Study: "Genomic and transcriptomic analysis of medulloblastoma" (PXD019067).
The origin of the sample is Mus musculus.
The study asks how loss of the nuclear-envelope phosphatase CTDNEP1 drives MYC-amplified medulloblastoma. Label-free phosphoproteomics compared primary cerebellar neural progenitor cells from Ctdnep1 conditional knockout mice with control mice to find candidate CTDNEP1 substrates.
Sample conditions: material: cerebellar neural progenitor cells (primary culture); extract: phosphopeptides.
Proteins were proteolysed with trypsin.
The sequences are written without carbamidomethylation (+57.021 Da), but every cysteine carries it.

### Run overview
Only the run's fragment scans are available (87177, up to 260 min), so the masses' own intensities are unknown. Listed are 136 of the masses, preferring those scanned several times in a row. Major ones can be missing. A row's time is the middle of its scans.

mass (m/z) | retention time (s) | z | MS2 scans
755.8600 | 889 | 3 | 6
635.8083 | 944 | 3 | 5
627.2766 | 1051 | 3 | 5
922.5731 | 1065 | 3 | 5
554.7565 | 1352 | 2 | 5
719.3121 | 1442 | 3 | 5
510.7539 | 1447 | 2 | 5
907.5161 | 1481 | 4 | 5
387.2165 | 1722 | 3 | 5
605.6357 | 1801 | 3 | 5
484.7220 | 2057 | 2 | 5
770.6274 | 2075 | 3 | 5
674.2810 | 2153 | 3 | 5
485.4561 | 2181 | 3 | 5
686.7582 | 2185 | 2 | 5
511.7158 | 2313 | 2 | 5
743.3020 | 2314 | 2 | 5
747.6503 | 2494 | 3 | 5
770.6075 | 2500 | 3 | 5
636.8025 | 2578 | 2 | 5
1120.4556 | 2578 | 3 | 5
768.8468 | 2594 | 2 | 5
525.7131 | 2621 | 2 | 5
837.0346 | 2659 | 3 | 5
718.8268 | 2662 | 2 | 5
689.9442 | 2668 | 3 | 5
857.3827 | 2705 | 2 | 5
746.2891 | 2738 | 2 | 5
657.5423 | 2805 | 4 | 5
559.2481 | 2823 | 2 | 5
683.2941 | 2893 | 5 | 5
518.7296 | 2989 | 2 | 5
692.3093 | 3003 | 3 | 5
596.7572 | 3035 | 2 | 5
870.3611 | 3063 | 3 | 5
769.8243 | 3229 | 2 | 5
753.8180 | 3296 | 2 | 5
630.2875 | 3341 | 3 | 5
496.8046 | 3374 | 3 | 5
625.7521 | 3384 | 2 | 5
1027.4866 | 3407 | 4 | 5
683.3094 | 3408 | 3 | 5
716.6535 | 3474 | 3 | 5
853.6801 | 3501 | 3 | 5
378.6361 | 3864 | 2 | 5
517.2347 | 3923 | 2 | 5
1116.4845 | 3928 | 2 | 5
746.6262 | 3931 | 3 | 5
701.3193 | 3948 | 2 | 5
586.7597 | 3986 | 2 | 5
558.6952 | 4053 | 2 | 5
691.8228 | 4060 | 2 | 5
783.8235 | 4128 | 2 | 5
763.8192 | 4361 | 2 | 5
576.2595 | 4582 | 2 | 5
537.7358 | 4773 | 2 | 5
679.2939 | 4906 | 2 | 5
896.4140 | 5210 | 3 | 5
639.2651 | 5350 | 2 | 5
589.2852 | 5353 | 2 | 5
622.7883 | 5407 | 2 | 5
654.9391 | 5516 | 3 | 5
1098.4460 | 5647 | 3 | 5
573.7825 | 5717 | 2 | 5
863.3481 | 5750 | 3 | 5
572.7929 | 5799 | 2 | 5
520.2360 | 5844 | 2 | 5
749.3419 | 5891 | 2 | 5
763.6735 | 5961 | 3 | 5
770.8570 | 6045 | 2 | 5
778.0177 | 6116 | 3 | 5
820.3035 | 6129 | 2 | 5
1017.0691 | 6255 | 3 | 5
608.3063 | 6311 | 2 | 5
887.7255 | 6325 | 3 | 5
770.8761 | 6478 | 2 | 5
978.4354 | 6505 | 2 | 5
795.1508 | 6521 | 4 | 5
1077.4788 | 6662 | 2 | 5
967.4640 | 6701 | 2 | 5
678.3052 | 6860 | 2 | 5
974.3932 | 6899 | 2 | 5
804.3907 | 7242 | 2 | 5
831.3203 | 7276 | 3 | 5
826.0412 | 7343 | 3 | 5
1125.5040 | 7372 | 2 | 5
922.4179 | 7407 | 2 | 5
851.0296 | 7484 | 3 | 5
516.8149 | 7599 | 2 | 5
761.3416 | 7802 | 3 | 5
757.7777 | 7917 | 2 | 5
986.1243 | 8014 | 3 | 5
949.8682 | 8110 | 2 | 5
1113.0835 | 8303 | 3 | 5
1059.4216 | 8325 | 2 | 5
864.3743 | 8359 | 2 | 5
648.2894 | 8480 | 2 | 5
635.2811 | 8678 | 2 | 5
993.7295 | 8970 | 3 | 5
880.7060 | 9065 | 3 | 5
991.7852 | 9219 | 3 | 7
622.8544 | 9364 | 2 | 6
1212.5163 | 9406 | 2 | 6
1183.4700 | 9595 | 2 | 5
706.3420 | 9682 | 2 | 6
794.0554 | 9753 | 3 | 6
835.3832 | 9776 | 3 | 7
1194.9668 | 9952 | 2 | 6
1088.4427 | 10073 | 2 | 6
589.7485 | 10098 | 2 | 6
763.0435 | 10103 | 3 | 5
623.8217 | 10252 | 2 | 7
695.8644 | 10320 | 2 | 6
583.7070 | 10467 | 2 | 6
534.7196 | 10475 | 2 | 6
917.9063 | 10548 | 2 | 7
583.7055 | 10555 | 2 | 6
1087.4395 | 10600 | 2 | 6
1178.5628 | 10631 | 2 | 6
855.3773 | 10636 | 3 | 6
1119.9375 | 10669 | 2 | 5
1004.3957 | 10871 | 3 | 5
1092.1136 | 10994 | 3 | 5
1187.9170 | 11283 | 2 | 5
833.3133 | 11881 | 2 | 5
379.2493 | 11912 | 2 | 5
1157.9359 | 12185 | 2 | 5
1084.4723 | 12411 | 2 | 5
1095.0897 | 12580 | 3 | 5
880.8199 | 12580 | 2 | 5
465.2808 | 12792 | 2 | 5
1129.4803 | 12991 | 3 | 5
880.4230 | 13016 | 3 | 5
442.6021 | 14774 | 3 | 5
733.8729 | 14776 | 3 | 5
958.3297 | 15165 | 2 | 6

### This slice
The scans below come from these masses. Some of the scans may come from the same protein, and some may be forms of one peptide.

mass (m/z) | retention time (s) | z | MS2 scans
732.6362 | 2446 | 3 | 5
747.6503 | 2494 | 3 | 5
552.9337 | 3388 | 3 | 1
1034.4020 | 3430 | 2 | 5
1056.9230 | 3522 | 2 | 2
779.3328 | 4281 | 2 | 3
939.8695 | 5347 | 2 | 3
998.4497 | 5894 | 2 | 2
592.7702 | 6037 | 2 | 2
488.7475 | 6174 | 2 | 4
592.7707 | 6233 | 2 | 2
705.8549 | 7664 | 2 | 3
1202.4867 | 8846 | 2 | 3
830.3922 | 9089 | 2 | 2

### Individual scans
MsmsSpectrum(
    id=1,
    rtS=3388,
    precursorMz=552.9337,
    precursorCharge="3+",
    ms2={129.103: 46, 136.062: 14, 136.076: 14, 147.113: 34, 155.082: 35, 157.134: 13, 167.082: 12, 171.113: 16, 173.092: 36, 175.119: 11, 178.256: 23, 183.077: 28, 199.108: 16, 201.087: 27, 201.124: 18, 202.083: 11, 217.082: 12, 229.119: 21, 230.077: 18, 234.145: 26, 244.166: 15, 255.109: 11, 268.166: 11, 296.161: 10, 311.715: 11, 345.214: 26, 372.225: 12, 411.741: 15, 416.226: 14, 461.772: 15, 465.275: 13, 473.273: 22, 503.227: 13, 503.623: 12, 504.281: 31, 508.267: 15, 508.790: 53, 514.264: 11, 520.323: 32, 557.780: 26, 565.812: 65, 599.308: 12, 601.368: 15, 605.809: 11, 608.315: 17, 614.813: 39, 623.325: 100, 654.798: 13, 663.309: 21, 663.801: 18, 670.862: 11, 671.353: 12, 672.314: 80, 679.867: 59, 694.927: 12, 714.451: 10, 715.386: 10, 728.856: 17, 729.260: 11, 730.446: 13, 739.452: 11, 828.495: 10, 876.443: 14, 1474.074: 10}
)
Peak identities:
147.11 → y1+ +K
234.15 → y2+ +S
514.26 → y9++
557.78 → y10++ +S
672.31 → y12++ +DN
728.86 → y13++ +L
201.09 → b2+ +EA
129.10 → y1-H2O+
473.27 → y5-H3PO4+
601.37 → y6-H3PO4+
714.45 → y7-H3PO4+
828.50 → y8-H3PO4+
465.28 → y9-H3PO4++
508.79 → y10-H3PO4++
565.81 → y11-H3PO4++
623.33 → y12-H3PO4++
663.31 → y12-H2O++
663.80 → y12-NH3++
679.87 → y13-H3PO4++
715.39 → y14-H3PO4++
183.08 → b2-H2O+
296.16 → b3-H2O+
173.09 → a2+
201.12 → internal-LS
202.08 → internal-NS
229.12 → internal-LD
230.08 → internal-DN
Best candidate: EALDNSTNLKGS[Phospho]LSK
Confidence: 0.95
Not ruled out: EALDNSTNLKGSLS[Phospho]K (prob. 0.05)
The peaks do not settle the modification site.
Source protein: Tectonin beta-propeller repeat-containing protein 1 (Tecpr1, Q80VP0)

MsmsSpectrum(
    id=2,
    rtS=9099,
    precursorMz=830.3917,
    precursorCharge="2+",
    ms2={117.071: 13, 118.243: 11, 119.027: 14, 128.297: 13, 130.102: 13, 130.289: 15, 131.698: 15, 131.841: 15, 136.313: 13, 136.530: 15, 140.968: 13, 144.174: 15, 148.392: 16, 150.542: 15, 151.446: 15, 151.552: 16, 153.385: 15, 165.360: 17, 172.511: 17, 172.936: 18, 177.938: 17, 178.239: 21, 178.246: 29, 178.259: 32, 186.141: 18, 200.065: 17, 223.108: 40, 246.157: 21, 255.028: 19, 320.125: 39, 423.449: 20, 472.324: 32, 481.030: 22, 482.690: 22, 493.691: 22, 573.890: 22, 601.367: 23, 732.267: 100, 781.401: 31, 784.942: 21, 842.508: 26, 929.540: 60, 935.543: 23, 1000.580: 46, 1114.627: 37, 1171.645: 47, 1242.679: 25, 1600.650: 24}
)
Peak identities:
246.16 → y2+ +AR
472.32 → y4+ +LL
601.37 → y5+ +E
842.51 → y7+ +QL
929.54 → y8+ +S
1000.58 → y9+ +A
1114.63 → y10+ +N
1171.65 → y11+ +G
1242.68 → y12+ +A
320.13 → b3-H3PO4+
781.40 → parent-H3PO4++
Best candidate: S[Phospho]YSAGNASQLELLAR
Confidence: 0.75
Not ruled out: SYS[Phospho]AGNASQLELLAR (prob. 0.20)
The peaks do not settle the modification site.
Source protein: KN motif and ankyrin repeat domains 1 (Kank1, E9Q238)

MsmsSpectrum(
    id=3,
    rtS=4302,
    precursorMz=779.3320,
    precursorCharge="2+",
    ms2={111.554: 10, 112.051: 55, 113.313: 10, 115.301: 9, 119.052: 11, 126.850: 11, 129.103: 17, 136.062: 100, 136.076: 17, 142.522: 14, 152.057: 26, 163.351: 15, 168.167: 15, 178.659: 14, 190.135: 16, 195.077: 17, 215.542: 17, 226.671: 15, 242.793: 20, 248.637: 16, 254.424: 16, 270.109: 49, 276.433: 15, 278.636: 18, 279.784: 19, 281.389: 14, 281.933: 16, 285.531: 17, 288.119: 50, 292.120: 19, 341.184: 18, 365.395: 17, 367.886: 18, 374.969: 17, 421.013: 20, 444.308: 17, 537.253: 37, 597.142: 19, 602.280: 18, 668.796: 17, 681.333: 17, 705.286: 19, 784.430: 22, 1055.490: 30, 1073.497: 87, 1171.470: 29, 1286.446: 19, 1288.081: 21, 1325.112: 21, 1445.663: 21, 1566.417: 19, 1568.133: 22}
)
Peak identities: -
Best candidate: not identified

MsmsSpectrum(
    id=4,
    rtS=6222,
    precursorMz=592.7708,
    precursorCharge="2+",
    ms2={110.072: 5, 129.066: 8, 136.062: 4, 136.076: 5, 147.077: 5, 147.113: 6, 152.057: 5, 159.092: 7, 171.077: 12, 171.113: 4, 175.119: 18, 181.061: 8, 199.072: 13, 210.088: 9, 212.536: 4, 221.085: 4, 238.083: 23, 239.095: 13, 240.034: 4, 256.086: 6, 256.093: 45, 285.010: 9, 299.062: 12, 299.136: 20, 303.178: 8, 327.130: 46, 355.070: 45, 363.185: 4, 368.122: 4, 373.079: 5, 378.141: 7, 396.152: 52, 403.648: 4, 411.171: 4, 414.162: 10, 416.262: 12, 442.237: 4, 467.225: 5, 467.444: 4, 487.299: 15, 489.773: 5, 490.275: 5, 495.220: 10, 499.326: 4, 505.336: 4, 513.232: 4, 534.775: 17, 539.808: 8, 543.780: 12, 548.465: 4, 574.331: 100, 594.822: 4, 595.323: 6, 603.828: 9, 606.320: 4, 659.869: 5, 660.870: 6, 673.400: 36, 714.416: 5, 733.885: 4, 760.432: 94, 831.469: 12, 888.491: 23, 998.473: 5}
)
Peak identities:
175.12 → y1+ +R
303.18 → y2+ +Q
416.26 → y3+ +L
487.30 → y4+ +A
574.33 → y5+ +S
673.40 → y6+ +V
760.43 → y7+ +S
831.47 → y8+ +A
888.49 → y9+ +G
199.07 → b2-H3PO4+
256.09 → b3-H3PO4+
327.13 → b4-H3PO4+
414.16 → b5-H3PO4+
513.23 → b6-H3PO4+
543.78 → parent-H3PO4++
129.07 → internal-GA
Best candidate: [Acetyl]-SS[Phospho]GASVSALQR
Confidence: 0.50
Not ruled out: [Acetyl]-S[Phospho]SGASVSALQR (prob. 0.45)
The peaks do not settle the modification site.
Source protein: Guanine nucleotide-binding protein G(I)/G(S)/G(O) subunit gamma-10 (Gng10, Q9CXP8)

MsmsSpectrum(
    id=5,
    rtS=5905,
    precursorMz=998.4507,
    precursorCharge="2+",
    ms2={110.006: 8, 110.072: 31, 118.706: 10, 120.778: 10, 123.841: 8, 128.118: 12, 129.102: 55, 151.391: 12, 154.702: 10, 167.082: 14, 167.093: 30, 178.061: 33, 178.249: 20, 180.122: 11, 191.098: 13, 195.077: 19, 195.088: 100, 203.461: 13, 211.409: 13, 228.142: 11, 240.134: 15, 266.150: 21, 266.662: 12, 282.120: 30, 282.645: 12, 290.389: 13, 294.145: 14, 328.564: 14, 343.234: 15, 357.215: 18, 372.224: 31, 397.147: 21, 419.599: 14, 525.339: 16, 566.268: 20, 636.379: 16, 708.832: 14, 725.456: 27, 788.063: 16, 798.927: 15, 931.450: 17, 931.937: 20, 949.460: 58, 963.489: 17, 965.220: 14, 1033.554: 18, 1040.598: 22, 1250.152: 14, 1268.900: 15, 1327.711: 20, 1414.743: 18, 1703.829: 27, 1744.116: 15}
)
Peak identities:
343.23 → y3+ +PVK
195.09 → b2+ +GH
282.12 → b3+ +S
397.15 → b4+ +D
129.10 → y1-H2O+
525.34 → y5-H3PO4+
725.46 → y7-H3PO4+
1040.60 → y10-H3PO4+
1327.71 → y13-H3PO4+
1414.74 → y14-H3PO4+
1703.83 → y17-H3PO4+
167.09 → a2+
949.46 → parent-H3PO4++
110.07 → imm. H
Best candidate: GHSDSSASESEVSLLS[Phospho]PVK
Confidence: 0.95
Source protein: Serine/threonine-protein phosphatase 4 regulatory subunit 2 (Ppp4r2, Q0VGB7)

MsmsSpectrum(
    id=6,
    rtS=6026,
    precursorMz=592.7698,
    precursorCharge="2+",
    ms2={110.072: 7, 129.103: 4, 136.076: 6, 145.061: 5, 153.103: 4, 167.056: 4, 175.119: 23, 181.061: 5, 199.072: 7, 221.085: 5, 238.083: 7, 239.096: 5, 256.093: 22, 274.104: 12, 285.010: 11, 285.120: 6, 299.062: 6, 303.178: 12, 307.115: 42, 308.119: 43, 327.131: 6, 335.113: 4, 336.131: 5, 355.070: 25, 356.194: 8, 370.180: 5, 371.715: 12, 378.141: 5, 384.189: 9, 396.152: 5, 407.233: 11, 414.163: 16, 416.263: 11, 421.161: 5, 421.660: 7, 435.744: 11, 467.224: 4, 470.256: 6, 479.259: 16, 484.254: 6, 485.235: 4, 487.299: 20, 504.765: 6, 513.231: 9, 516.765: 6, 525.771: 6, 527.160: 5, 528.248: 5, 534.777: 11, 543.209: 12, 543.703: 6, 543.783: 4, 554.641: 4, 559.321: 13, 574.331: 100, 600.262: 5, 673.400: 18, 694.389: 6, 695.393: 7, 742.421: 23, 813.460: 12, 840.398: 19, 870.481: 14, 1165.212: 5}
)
Peak identities:
175.12 → y1+ +R
303.18 → y2+ +Q
416.26 → y3+ +L
487.30 → y4+ +A
574.33 → y5+ +S
673.40 → y6+ +V
840.40 → y7+ +S[Phospho]
528.25 → y10++ +SGA
274.10 → b3+ +[Acetyl]-SSG
742.42 → y7-H3PO4+
371.72 → y7-H3PO4++
813.46 → y8-H3PO4+
407.23 → y8-H3PO4++
870.48 → y9-H3PO4+
435.74 → y9-H3PO4++
479.26 → y10-H3PO4++
199.07 → b2-H2O+
256.09 → b3-H2O+
327.13 → b4-H2O+
414.16 → b5-H3PO4+
513.23 → b6-H3PO4+
600.26 → b7-H3PO4+
543.78 → parent-H3PO4++
145.06 → internal-SG
Best candidate: [Acetyl]-SSGAS[Phospho]VSALQR
Confidence: 0.99
Source protein: Guanine nucleotide-binding protein G(I)/G(S)/G(O) subunit gamma-10 (Gng10, Q9CXP8)

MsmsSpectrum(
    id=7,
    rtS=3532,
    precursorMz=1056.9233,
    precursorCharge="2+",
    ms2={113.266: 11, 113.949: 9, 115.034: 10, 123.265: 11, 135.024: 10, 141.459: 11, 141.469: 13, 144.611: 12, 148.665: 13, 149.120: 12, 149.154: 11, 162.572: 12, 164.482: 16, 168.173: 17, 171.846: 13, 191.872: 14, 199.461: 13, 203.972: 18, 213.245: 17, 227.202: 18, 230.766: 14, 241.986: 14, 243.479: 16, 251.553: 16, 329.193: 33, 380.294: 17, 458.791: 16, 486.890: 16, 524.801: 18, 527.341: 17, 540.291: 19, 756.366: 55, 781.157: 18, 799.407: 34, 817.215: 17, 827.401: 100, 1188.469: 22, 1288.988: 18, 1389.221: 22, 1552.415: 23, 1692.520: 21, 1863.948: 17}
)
Peak identities:
329.19 → b3+ +TAR
540.29 → b5+ +PN
756.37 → b7+ +SE
827.40 → b8+ +A
1188.47 → y12-H3PO4+
799.41 → a8+
Best candidate: TARPNSEAPLS[Phospho]GSEDADDSN
Confidence: 0.30
Not ruled out: TARPNSEAPLSGS[Phospho]EDADDSN (prob. 0.20); TARPNSEAPLSGSEDADDS[Phospho]N (prob. 0.10); something unlisted (prob. 0.40)
The peaks do not settle the modification site.
Source protein: Eukaryotic translation initiation factor 5B (Eif5b, Q05D44), if the peptide is right

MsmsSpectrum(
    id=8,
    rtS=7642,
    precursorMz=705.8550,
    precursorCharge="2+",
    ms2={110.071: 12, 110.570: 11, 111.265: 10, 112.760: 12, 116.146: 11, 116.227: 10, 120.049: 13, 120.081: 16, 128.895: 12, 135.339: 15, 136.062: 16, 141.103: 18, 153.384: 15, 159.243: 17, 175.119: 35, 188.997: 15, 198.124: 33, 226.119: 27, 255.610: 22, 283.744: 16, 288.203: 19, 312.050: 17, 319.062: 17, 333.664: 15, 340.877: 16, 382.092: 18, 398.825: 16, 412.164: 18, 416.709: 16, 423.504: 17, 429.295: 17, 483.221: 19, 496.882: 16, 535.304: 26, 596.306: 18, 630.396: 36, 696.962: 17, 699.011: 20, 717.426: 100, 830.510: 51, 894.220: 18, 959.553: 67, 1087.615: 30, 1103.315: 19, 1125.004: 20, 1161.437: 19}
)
Peak identities:
175.12 → y1+ +R
288.20 → y2+ +I
630.40 → y5+ +TIQ
717.43 → y6+ +S
830.51 → y7+ +L
959.55 → y8+ +E
1087.62 → y9+ +Q
535.30 → y9-H2O++
226.12 → b3-H3PO4+
483.22 → b5-H3PO4+
596.31 → b6-H3PO4+
Best candidate: GS[Phospho]VQELSTIQIR
Confidence: 0.99
Source protein: A-type voltage-gated potassium channel KCND2 (Kcnd2, Q9Z0V2)

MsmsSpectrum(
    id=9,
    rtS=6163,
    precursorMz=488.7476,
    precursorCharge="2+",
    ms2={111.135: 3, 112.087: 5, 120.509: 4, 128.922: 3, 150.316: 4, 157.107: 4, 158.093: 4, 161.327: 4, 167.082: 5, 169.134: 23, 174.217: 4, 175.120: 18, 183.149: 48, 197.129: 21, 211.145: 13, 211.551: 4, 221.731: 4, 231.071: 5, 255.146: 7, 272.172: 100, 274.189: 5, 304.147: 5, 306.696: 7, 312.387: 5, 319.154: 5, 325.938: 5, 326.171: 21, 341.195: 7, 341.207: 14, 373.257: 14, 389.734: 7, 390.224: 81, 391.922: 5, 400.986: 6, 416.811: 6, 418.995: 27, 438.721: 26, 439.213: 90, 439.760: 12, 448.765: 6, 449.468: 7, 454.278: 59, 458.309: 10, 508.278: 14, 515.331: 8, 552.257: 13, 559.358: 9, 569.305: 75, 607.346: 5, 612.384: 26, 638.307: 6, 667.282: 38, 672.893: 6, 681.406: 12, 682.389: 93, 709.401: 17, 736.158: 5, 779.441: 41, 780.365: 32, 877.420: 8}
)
Peak identities:
175.12 → y1+ +R
272.17 → y2+ +P
552.26 → y4+ +LS[Phospho]
667.28 → y5+ +D
780.37 → y6+ +L
877.42 → y7+ +P
439.21 → y7++
197.13 → b2+ +VP
157.11 → y1-H2O+
158.09 → y1-NH3+
255.15 → y2-NH3+
341.20 → y3-H3PO4+
454.28 → y4-H3PO4+
569.31 → y5-H3PO4+
682.39 → y6-H3PO4+
779.44 → y7-H3PO4+
390.22 → y7-H3PO4++
607.35 → b6-H3PO4+
169.13 → a2+
439.76 → parent-H3PO4++
183.15 → internal-PL-CO
211.15 → internal-PL
326.17 → internal-PLD
112.09 → imm. R-NH3
Best candidate: VPLDLS[Phospho]PR
Confidence: 0.99
Source protein: E3 ubiquitin-protein ligase AMFR (Amfr, Q9R049)

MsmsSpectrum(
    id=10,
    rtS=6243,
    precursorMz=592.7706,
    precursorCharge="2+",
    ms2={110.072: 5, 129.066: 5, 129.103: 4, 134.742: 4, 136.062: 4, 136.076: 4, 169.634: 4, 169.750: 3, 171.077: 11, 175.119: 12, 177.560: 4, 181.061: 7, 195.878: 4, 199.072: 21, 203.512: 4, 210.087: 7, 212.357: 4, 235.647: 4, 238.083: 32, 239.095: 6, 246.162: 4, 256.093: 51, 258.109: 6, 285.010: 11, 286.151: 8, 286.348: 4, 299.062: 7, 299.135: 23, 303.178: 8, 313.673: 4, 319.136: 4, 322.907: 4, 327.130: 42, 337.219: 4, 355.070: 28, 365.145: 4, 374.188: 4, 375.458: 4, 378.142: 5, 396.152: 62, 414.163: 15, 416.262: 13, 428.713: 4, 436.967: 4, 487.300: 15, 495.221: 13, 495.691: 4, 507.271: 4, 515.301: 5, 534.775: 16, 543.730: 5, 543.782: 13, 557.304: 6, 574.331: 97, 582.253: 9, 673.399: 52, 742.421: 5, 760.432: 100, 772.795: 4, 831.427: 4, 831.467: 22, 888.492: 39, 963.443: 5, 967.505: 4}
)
Same precursor as scan 6, but 4 min later. A modification may sit on another residue here, which would move the fragments between the two sites. Shared peaks include that scan's y1+, y2+, y3+, y4+, y5+ and y6+.
Peak identities:
175.12 → y1+ +R
303.18 → y2+ +Q
416.26 → y3+ +L
487.30 → y4+ +A
574.33 → y5+ +S
673.40 → y6+ +V
760.43 → y7+ +S
831.47 → y8+ +A
888.49 → y9+ +G
286.15 → y2-NH3+
557.30 → y5-NH3+
742.42 → y7-H2O+
199.07 → b2-H3PO4+
256.09 → b3-H3PO4+
327.13 → b4-H3PO4+
414.16 → b5-H3PO4+
543.78 → parent-H3PO4++
129.07 → internal-GA
Best candidate: [Acetyl]-SS[Phospho]GASVSALQR
Confidence: 0.70
Not ruled out: [Acetyl]-S[Phospho]SGASVSALQR (prob. 0.30)
The peaks do not settle the modification site.
Source protein: Guanine nucleotide-binding protein G(I)/G(S)/G(O) subunit gamma-10 (Gng10, Q9CXP8)

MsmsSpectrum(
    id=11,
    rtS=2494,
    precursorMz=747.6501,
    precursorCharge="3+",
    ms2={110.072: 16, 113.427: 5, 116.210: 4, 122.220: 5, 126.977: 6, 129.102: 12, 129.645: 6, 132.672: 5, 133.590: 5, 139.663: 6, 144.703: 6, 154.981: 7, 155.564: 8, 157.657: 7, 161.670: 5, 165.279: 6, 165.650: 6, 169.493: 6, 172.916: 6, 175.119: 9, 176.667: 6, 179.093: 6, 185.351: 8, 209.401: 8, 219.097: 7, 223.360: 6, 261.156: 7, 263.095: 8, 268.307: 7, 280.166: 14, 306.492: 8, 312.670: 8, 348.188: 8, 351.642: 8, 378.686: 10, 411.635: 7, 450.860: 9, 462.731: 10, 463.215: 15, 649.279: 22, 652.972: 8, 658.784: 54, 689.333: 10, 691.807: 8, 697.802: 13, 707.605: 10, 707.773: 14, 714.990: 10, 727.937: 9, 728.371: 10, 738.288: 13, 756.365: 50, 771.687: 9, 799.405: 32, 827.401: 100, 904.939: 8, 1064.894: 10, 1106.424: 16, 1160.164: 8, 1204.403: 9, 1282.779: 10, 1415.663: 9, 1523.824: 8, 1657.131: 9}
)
Peak identities:
261.16 → y2+ +NK
348.19 → y3+ +S
463.22 → y4+ +D
649.28 → y6+ +AD
1204.40 → y11+
707.77 → y13++ +PL
756.37 → b7+
378.69 → b7++
827.40 → b8+ +A
462.73 → b9++ +P
129.10 → y1-H2O+
1106.42 → y11-H3PO4+
658.78 → y13-H3PO4++
728.37 → a7+
799.41 → a8+
714.99 → parent-H3PO4+++
Best candidate: TARPNSEAPLSGS[Phospho]EDADDSNK
Confidence: 0.55
Not ruled out: TARPNSEAPLS[Phospho]GSEDADDSNK (prob. 0.30)
The peaks do not settle the modification site.
Source protein: Eukaryotic translation initiation factor 5B (Eif5b, Q05D44)

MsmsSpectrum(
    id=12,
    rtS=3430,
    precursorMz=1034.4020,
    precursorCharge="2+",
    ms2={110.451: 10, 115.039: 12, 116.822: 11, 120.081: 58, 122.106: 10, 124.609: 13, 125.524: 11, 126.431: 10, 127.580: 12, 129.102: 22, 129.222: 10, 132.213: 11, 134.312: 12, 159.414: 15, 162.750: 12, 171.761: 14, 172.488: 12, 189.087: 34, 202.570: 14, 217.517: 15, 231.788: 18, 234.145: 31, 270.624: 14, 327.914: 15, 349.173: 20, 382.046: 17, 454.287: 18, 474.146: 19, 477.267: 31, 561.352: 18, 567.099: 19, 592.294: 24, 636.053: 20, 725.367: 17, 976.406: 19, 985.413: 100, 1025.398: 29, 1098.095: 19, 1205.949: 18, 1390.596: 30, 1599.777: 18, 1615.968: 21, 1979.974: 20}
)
Peak identities:
234.15 → y2+ +SK
349.17 → y3+ +D
477.27 → y4+ +K
592.29 → y5+ +D
189.09 → b2+ +TS
129.10 → y1-H2O+
1390.60 → y12-H3PO4+
985.41 → parent-H3PO4++
1025.40 → parent-H2O++
474.15 → internal-DEND
120.08 → imm. F
Best candidate: TSFDENDS[Phospho]EELEDKDSK
Confidence: 0.90
Source protein: Eukaryotic translation initiation factor 5B (Eif5b, Q05D44)

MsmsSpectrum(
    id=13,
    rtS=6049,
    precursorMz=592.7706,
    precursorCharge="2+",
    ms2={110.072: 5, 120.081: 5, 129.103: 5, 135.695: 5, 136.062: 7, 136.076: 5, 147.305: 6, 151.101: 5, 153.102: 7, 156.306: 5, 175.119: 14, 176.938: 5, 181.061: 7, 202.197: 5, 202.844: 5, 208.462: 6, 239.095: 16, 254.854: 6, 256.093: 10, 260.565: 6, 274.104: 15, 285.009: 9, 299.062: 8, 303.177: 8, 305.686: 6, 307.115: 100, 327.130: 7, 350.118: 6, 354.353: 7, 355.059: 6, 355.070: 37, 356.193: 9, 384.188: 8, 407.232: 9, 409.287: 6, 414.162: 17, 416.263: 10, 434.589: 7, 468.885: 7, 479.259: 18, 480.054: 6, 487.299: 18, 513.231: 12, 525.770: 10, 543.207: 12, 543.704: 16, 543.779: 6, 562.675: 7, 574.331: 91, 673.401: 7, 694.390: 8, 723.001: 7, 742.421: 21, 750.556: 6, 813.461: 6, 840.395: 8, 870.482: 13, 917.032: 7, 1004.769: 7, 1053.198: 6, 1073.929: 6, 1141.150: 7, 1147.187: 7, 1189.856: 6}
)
The same precursor as scan 6 and at about the same time. Shared peaks include scan 6's b3+, y1+, y2+, y3+, y4+, y5+, y6+ and y7+.
Peak identities:
175.12 → y1+ +R
303.18 → y2+ +Q
416.26 → y3+ +L
487.30 → y4+ +A
574.33 → y5+ +S
673.40 → y6+ +V
840.40 → y7+ +S[Phospho]
274.10 → b3+ +[Acetyl]-SSG
742.42 → y7-H3PO4+
813.46 → y8-H3PO4+
407.23 → y8-H3PO4++
870.48 → y9-H3PO4+
479.26 → y10-H3PO4++
256.09 → b3-H2O+
327.13 → b4-H2O+
414.16 → b5-H3PO4+
513.23 → b6-H3PO4+
543.78 → parent-H3PO4++
Best candidate: [Acetyl]-SSGAS[Phospho]VSALQR
Confidence: 0.99
Source protein: Guanine nucleotide-binding protein G(I)/G(S)/G(O) subunit gamma-10 (Gng10, Q9CXP8)

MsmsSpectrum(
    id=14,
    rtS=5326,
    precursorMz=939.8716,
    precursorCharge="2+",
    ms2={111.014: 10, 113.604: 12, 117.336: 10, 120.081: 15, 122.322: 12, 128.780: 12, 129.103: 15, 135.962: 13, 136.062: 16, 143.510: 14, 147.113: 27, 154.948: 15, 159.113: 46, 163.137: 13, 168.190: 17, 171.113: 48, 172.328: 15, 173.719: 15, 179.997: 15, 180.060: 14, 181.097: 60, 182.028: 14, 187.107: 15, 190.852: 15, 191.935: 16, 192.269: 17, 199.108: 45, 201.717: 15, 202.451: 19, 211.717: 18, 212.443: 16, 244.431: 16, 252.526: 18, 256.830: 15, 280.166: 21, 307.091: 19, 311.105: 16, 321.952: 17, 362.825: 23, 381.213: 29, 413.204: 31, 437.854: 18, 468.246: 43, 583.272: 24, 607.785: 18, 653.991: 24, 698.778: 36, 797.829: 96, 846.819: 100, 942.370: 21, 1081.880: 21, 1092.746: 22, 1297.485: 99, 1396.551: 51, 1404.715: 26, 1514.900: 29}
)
Peak identities:
147.11 → y1+ +K
381.21 → y3+ +SF
468.25 → y4+ +S
583.27 → y5+ +D
942.37 → y8+ +EDD
846.82 → y15++
187.11 → b2+ +SV
129.10 → y1-H2O+
1297.49 → y12-H3PO4+
1396.55 → y13-H3PO4+
698.78 → y13-H3PO4++
797.83 → y15-H3PO4++
159.11 → a2+
171.11 → internal-PT-CO
181.10 → internal-PT-H2O
199.11 → internal-PT
413.20 → internal-PTVD
120.08 → imm. F
Best candidate: SVPTVDS[Phospho]GNEDDDSSFK
Confidence: 0.99
Source protein: Eukaryotic translation initiation factor 5B (Eif5b, Q05D44)

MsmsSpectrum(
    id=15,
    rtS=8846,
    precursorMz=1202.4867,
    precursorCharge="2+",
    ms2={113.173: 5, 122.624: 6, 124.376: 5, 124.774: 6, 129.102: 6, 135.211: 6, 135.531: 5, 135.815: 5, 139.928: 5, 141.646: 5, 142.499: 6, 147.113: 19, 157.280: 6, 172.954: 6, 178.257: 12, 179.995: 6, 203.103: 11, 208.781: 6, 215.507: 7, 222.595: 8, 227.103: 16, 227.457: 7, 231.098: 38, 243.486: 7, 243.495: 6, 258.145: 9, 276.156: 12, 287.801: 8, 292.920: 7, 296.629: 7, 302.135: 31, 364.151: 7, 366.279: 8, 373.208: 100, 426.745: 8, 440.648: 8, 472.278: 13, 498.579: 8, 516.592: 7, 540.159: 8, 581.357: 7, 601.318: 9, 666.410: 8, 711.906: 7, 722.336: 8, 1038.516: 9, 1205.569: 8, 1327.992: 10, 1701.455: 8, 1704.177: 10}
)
Peak identities:
147.11 → y1+ +K
276.16 → y2+ +E
373.21 → y3+ +P
472.28 → y4+ +V
601.32 → y5+ +E
1205.57 → y10+
231.10 → b2+ +TE
302.14 → b3+ +A
129.10 → y1-H2O+
258.15 → y2-H2O+
203.10 → a2+
227.10 → internal-PE
Best candidate: TEALEDS[Phospho]EDEDQDFVEVPEK
Confidence: 0.90
Source protein: UV-stimulated scaffold protein A (Uvssa, Q9D479)

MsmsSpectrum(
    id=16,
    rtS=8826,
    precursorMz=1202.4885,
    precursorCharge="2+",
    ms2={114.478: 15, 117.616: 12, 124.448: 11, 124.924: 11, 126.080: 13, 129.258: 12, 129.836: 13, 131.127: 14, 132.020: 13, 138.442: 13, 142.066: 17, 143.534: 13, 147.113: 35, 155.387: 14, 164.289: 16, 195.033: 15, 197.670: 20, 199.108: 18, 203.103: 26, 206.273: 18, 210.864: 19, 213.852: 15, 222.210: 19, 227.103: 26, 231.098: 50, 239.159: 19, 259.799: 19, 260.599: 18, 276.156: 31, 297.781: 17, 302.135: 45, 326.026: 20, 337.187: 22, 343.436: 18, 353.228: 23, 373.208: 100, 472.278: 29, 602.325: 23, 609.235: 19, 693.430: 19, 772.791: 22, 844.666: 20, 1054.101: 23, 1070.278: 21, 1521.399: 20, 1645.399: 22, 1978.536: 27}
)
The same precursor as scan 15 and at about the same time. The peaks in common include that scan's b2+, b3+, y1+, y2+, y3+ and y4+.
Peak identities:
147.11 → y1+ +K
276.16 → y2+ +E
373.21 → y3+ +P
472.28 → y4+ +V
231.10 → b2+ +TE
302.14 → b3+ +A
203.10 → a2+
Best candidate: TEALEDS[Phospho]EDEDQDFVEVPEK
Confidence: 0.90
Source protein: UV-stimulated scaffold protein A (Uvssa, Q9D479)

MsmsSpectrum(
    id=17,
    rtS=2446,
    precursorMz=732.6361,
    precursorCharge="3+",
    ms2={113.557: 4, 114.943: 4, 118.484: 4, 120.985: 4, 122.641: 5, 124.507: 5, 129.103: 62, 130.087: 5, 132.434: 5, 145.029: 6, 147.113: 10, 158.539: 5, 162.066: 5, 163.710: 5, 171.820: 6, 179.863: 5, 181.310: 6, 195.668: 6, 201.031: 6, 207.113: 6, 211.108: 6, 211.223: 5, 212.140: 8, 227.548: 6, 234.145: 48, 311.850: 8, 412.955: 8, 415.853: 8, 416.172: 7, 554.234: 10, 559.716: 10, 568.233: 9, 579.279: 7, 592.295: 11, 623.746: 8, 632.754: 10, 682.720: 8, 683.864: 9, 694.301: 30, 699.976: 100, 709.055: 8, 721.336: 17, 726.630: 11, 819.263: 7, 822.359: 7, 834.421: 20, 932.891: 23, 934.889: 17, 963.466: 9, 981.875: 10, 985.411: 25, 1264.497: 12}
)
Peak identities:
147.11 → y1+ +K
234.15 → y2+ +S
592.30 → y5+ +DKD
721.34 → y6+ +E
834.42 → y7+ +L
963.47 → y8+ +E
579.28 → b5+
822.36 → b7+ +EN
981.88 → b16++
129.10 → y1-H2O+
130.09 → y1-NH3+
934.89 → y16-H3PO4++
985.41 → y17-H3PO4++
212.14 → b2-H2O+
568.23 → b10-H3PO4++
1264.50 → b11-H3PO4+
632.75 → b11-H3PO4++
932.89 → b16-H3PO4++
699.98 → parent-H3PO4+++
726.63 → parent-H2O+++
Best candidate: KTSFDENDS[Phospho]EELEDKDSK
Confidence: 0.98
Source protein: Eukaryotic translation initiation factor 5B (Eif5b, Q05D44)

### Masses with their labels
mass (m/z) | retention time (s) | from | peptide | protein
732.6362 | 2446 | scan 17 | KTSFDENDS[Phospho]EELEDKDSK | Eif5b
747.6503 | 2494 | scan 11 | TARPNSEAPLSGS[Phospho]EDADDSNK (site uncertain) | Eif5b
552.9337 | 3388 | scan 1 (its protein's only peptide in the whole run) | EALDNSTNLKGS[Phospho]LSK (site uncertain) | Tecpr1 (rests on one peptide)
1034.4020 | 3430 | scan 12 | TSFDENDS[Phospho]EELEDKDSK | Eif5b
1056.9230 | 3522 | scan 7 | TARPNSEAPLS[Phospho]GSEDADDSN (only a guess) | Eif5b, if the peptide is right
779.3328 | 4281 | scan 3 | unknown | -
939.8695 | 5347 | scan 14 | SVPTVDS[Phospho]GNEDDDSSFK | Eif5b
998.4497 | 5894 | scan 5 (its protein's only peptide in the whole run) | GHSDSSASESEVSLLS[Phospho]PVK | Ppp4r2 (rests on one peptide)
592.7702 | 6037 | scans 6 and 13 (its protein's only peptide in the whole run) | [Acetyl]-SSGAS[Phospho]VSALQR | Gng10 (rests on one peptide)
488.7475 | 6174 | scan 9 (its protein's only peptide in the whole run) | VPLDLS[Phospho]PR | Amfr (rests on one peptide)
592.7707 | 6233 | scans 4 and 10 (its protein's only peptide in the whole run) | [Acetyl]-SS[Phospho]GASVSALQR (site uncertain) | Gng10 (rests on one peptide)
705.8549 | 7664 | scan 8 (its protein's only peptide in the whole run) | GS[Phospho]VQELSTIQIR | Kcnd2 (rests on one peptide)
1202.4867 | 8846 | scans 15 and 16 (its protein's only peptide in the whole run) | TEALEDS[Phospho]EDEDQDFVEVPEK | Uvssa (rests on one peptide)
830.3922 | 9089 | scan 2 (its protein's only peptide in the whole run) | S[Phospho]YSAGNASQLELLAR (site uncertain) | Kank1 (rests on one peptide)

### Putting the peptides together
- Scans 11, 12, 14 and 17: 4 peptides of Eukaryotic translation initiation factor 5B (Eif5b, Q05D44). These scans cover residues 106-123, 127-147 and 209-225 of its 1216 residues. Scan 7 may belong here too.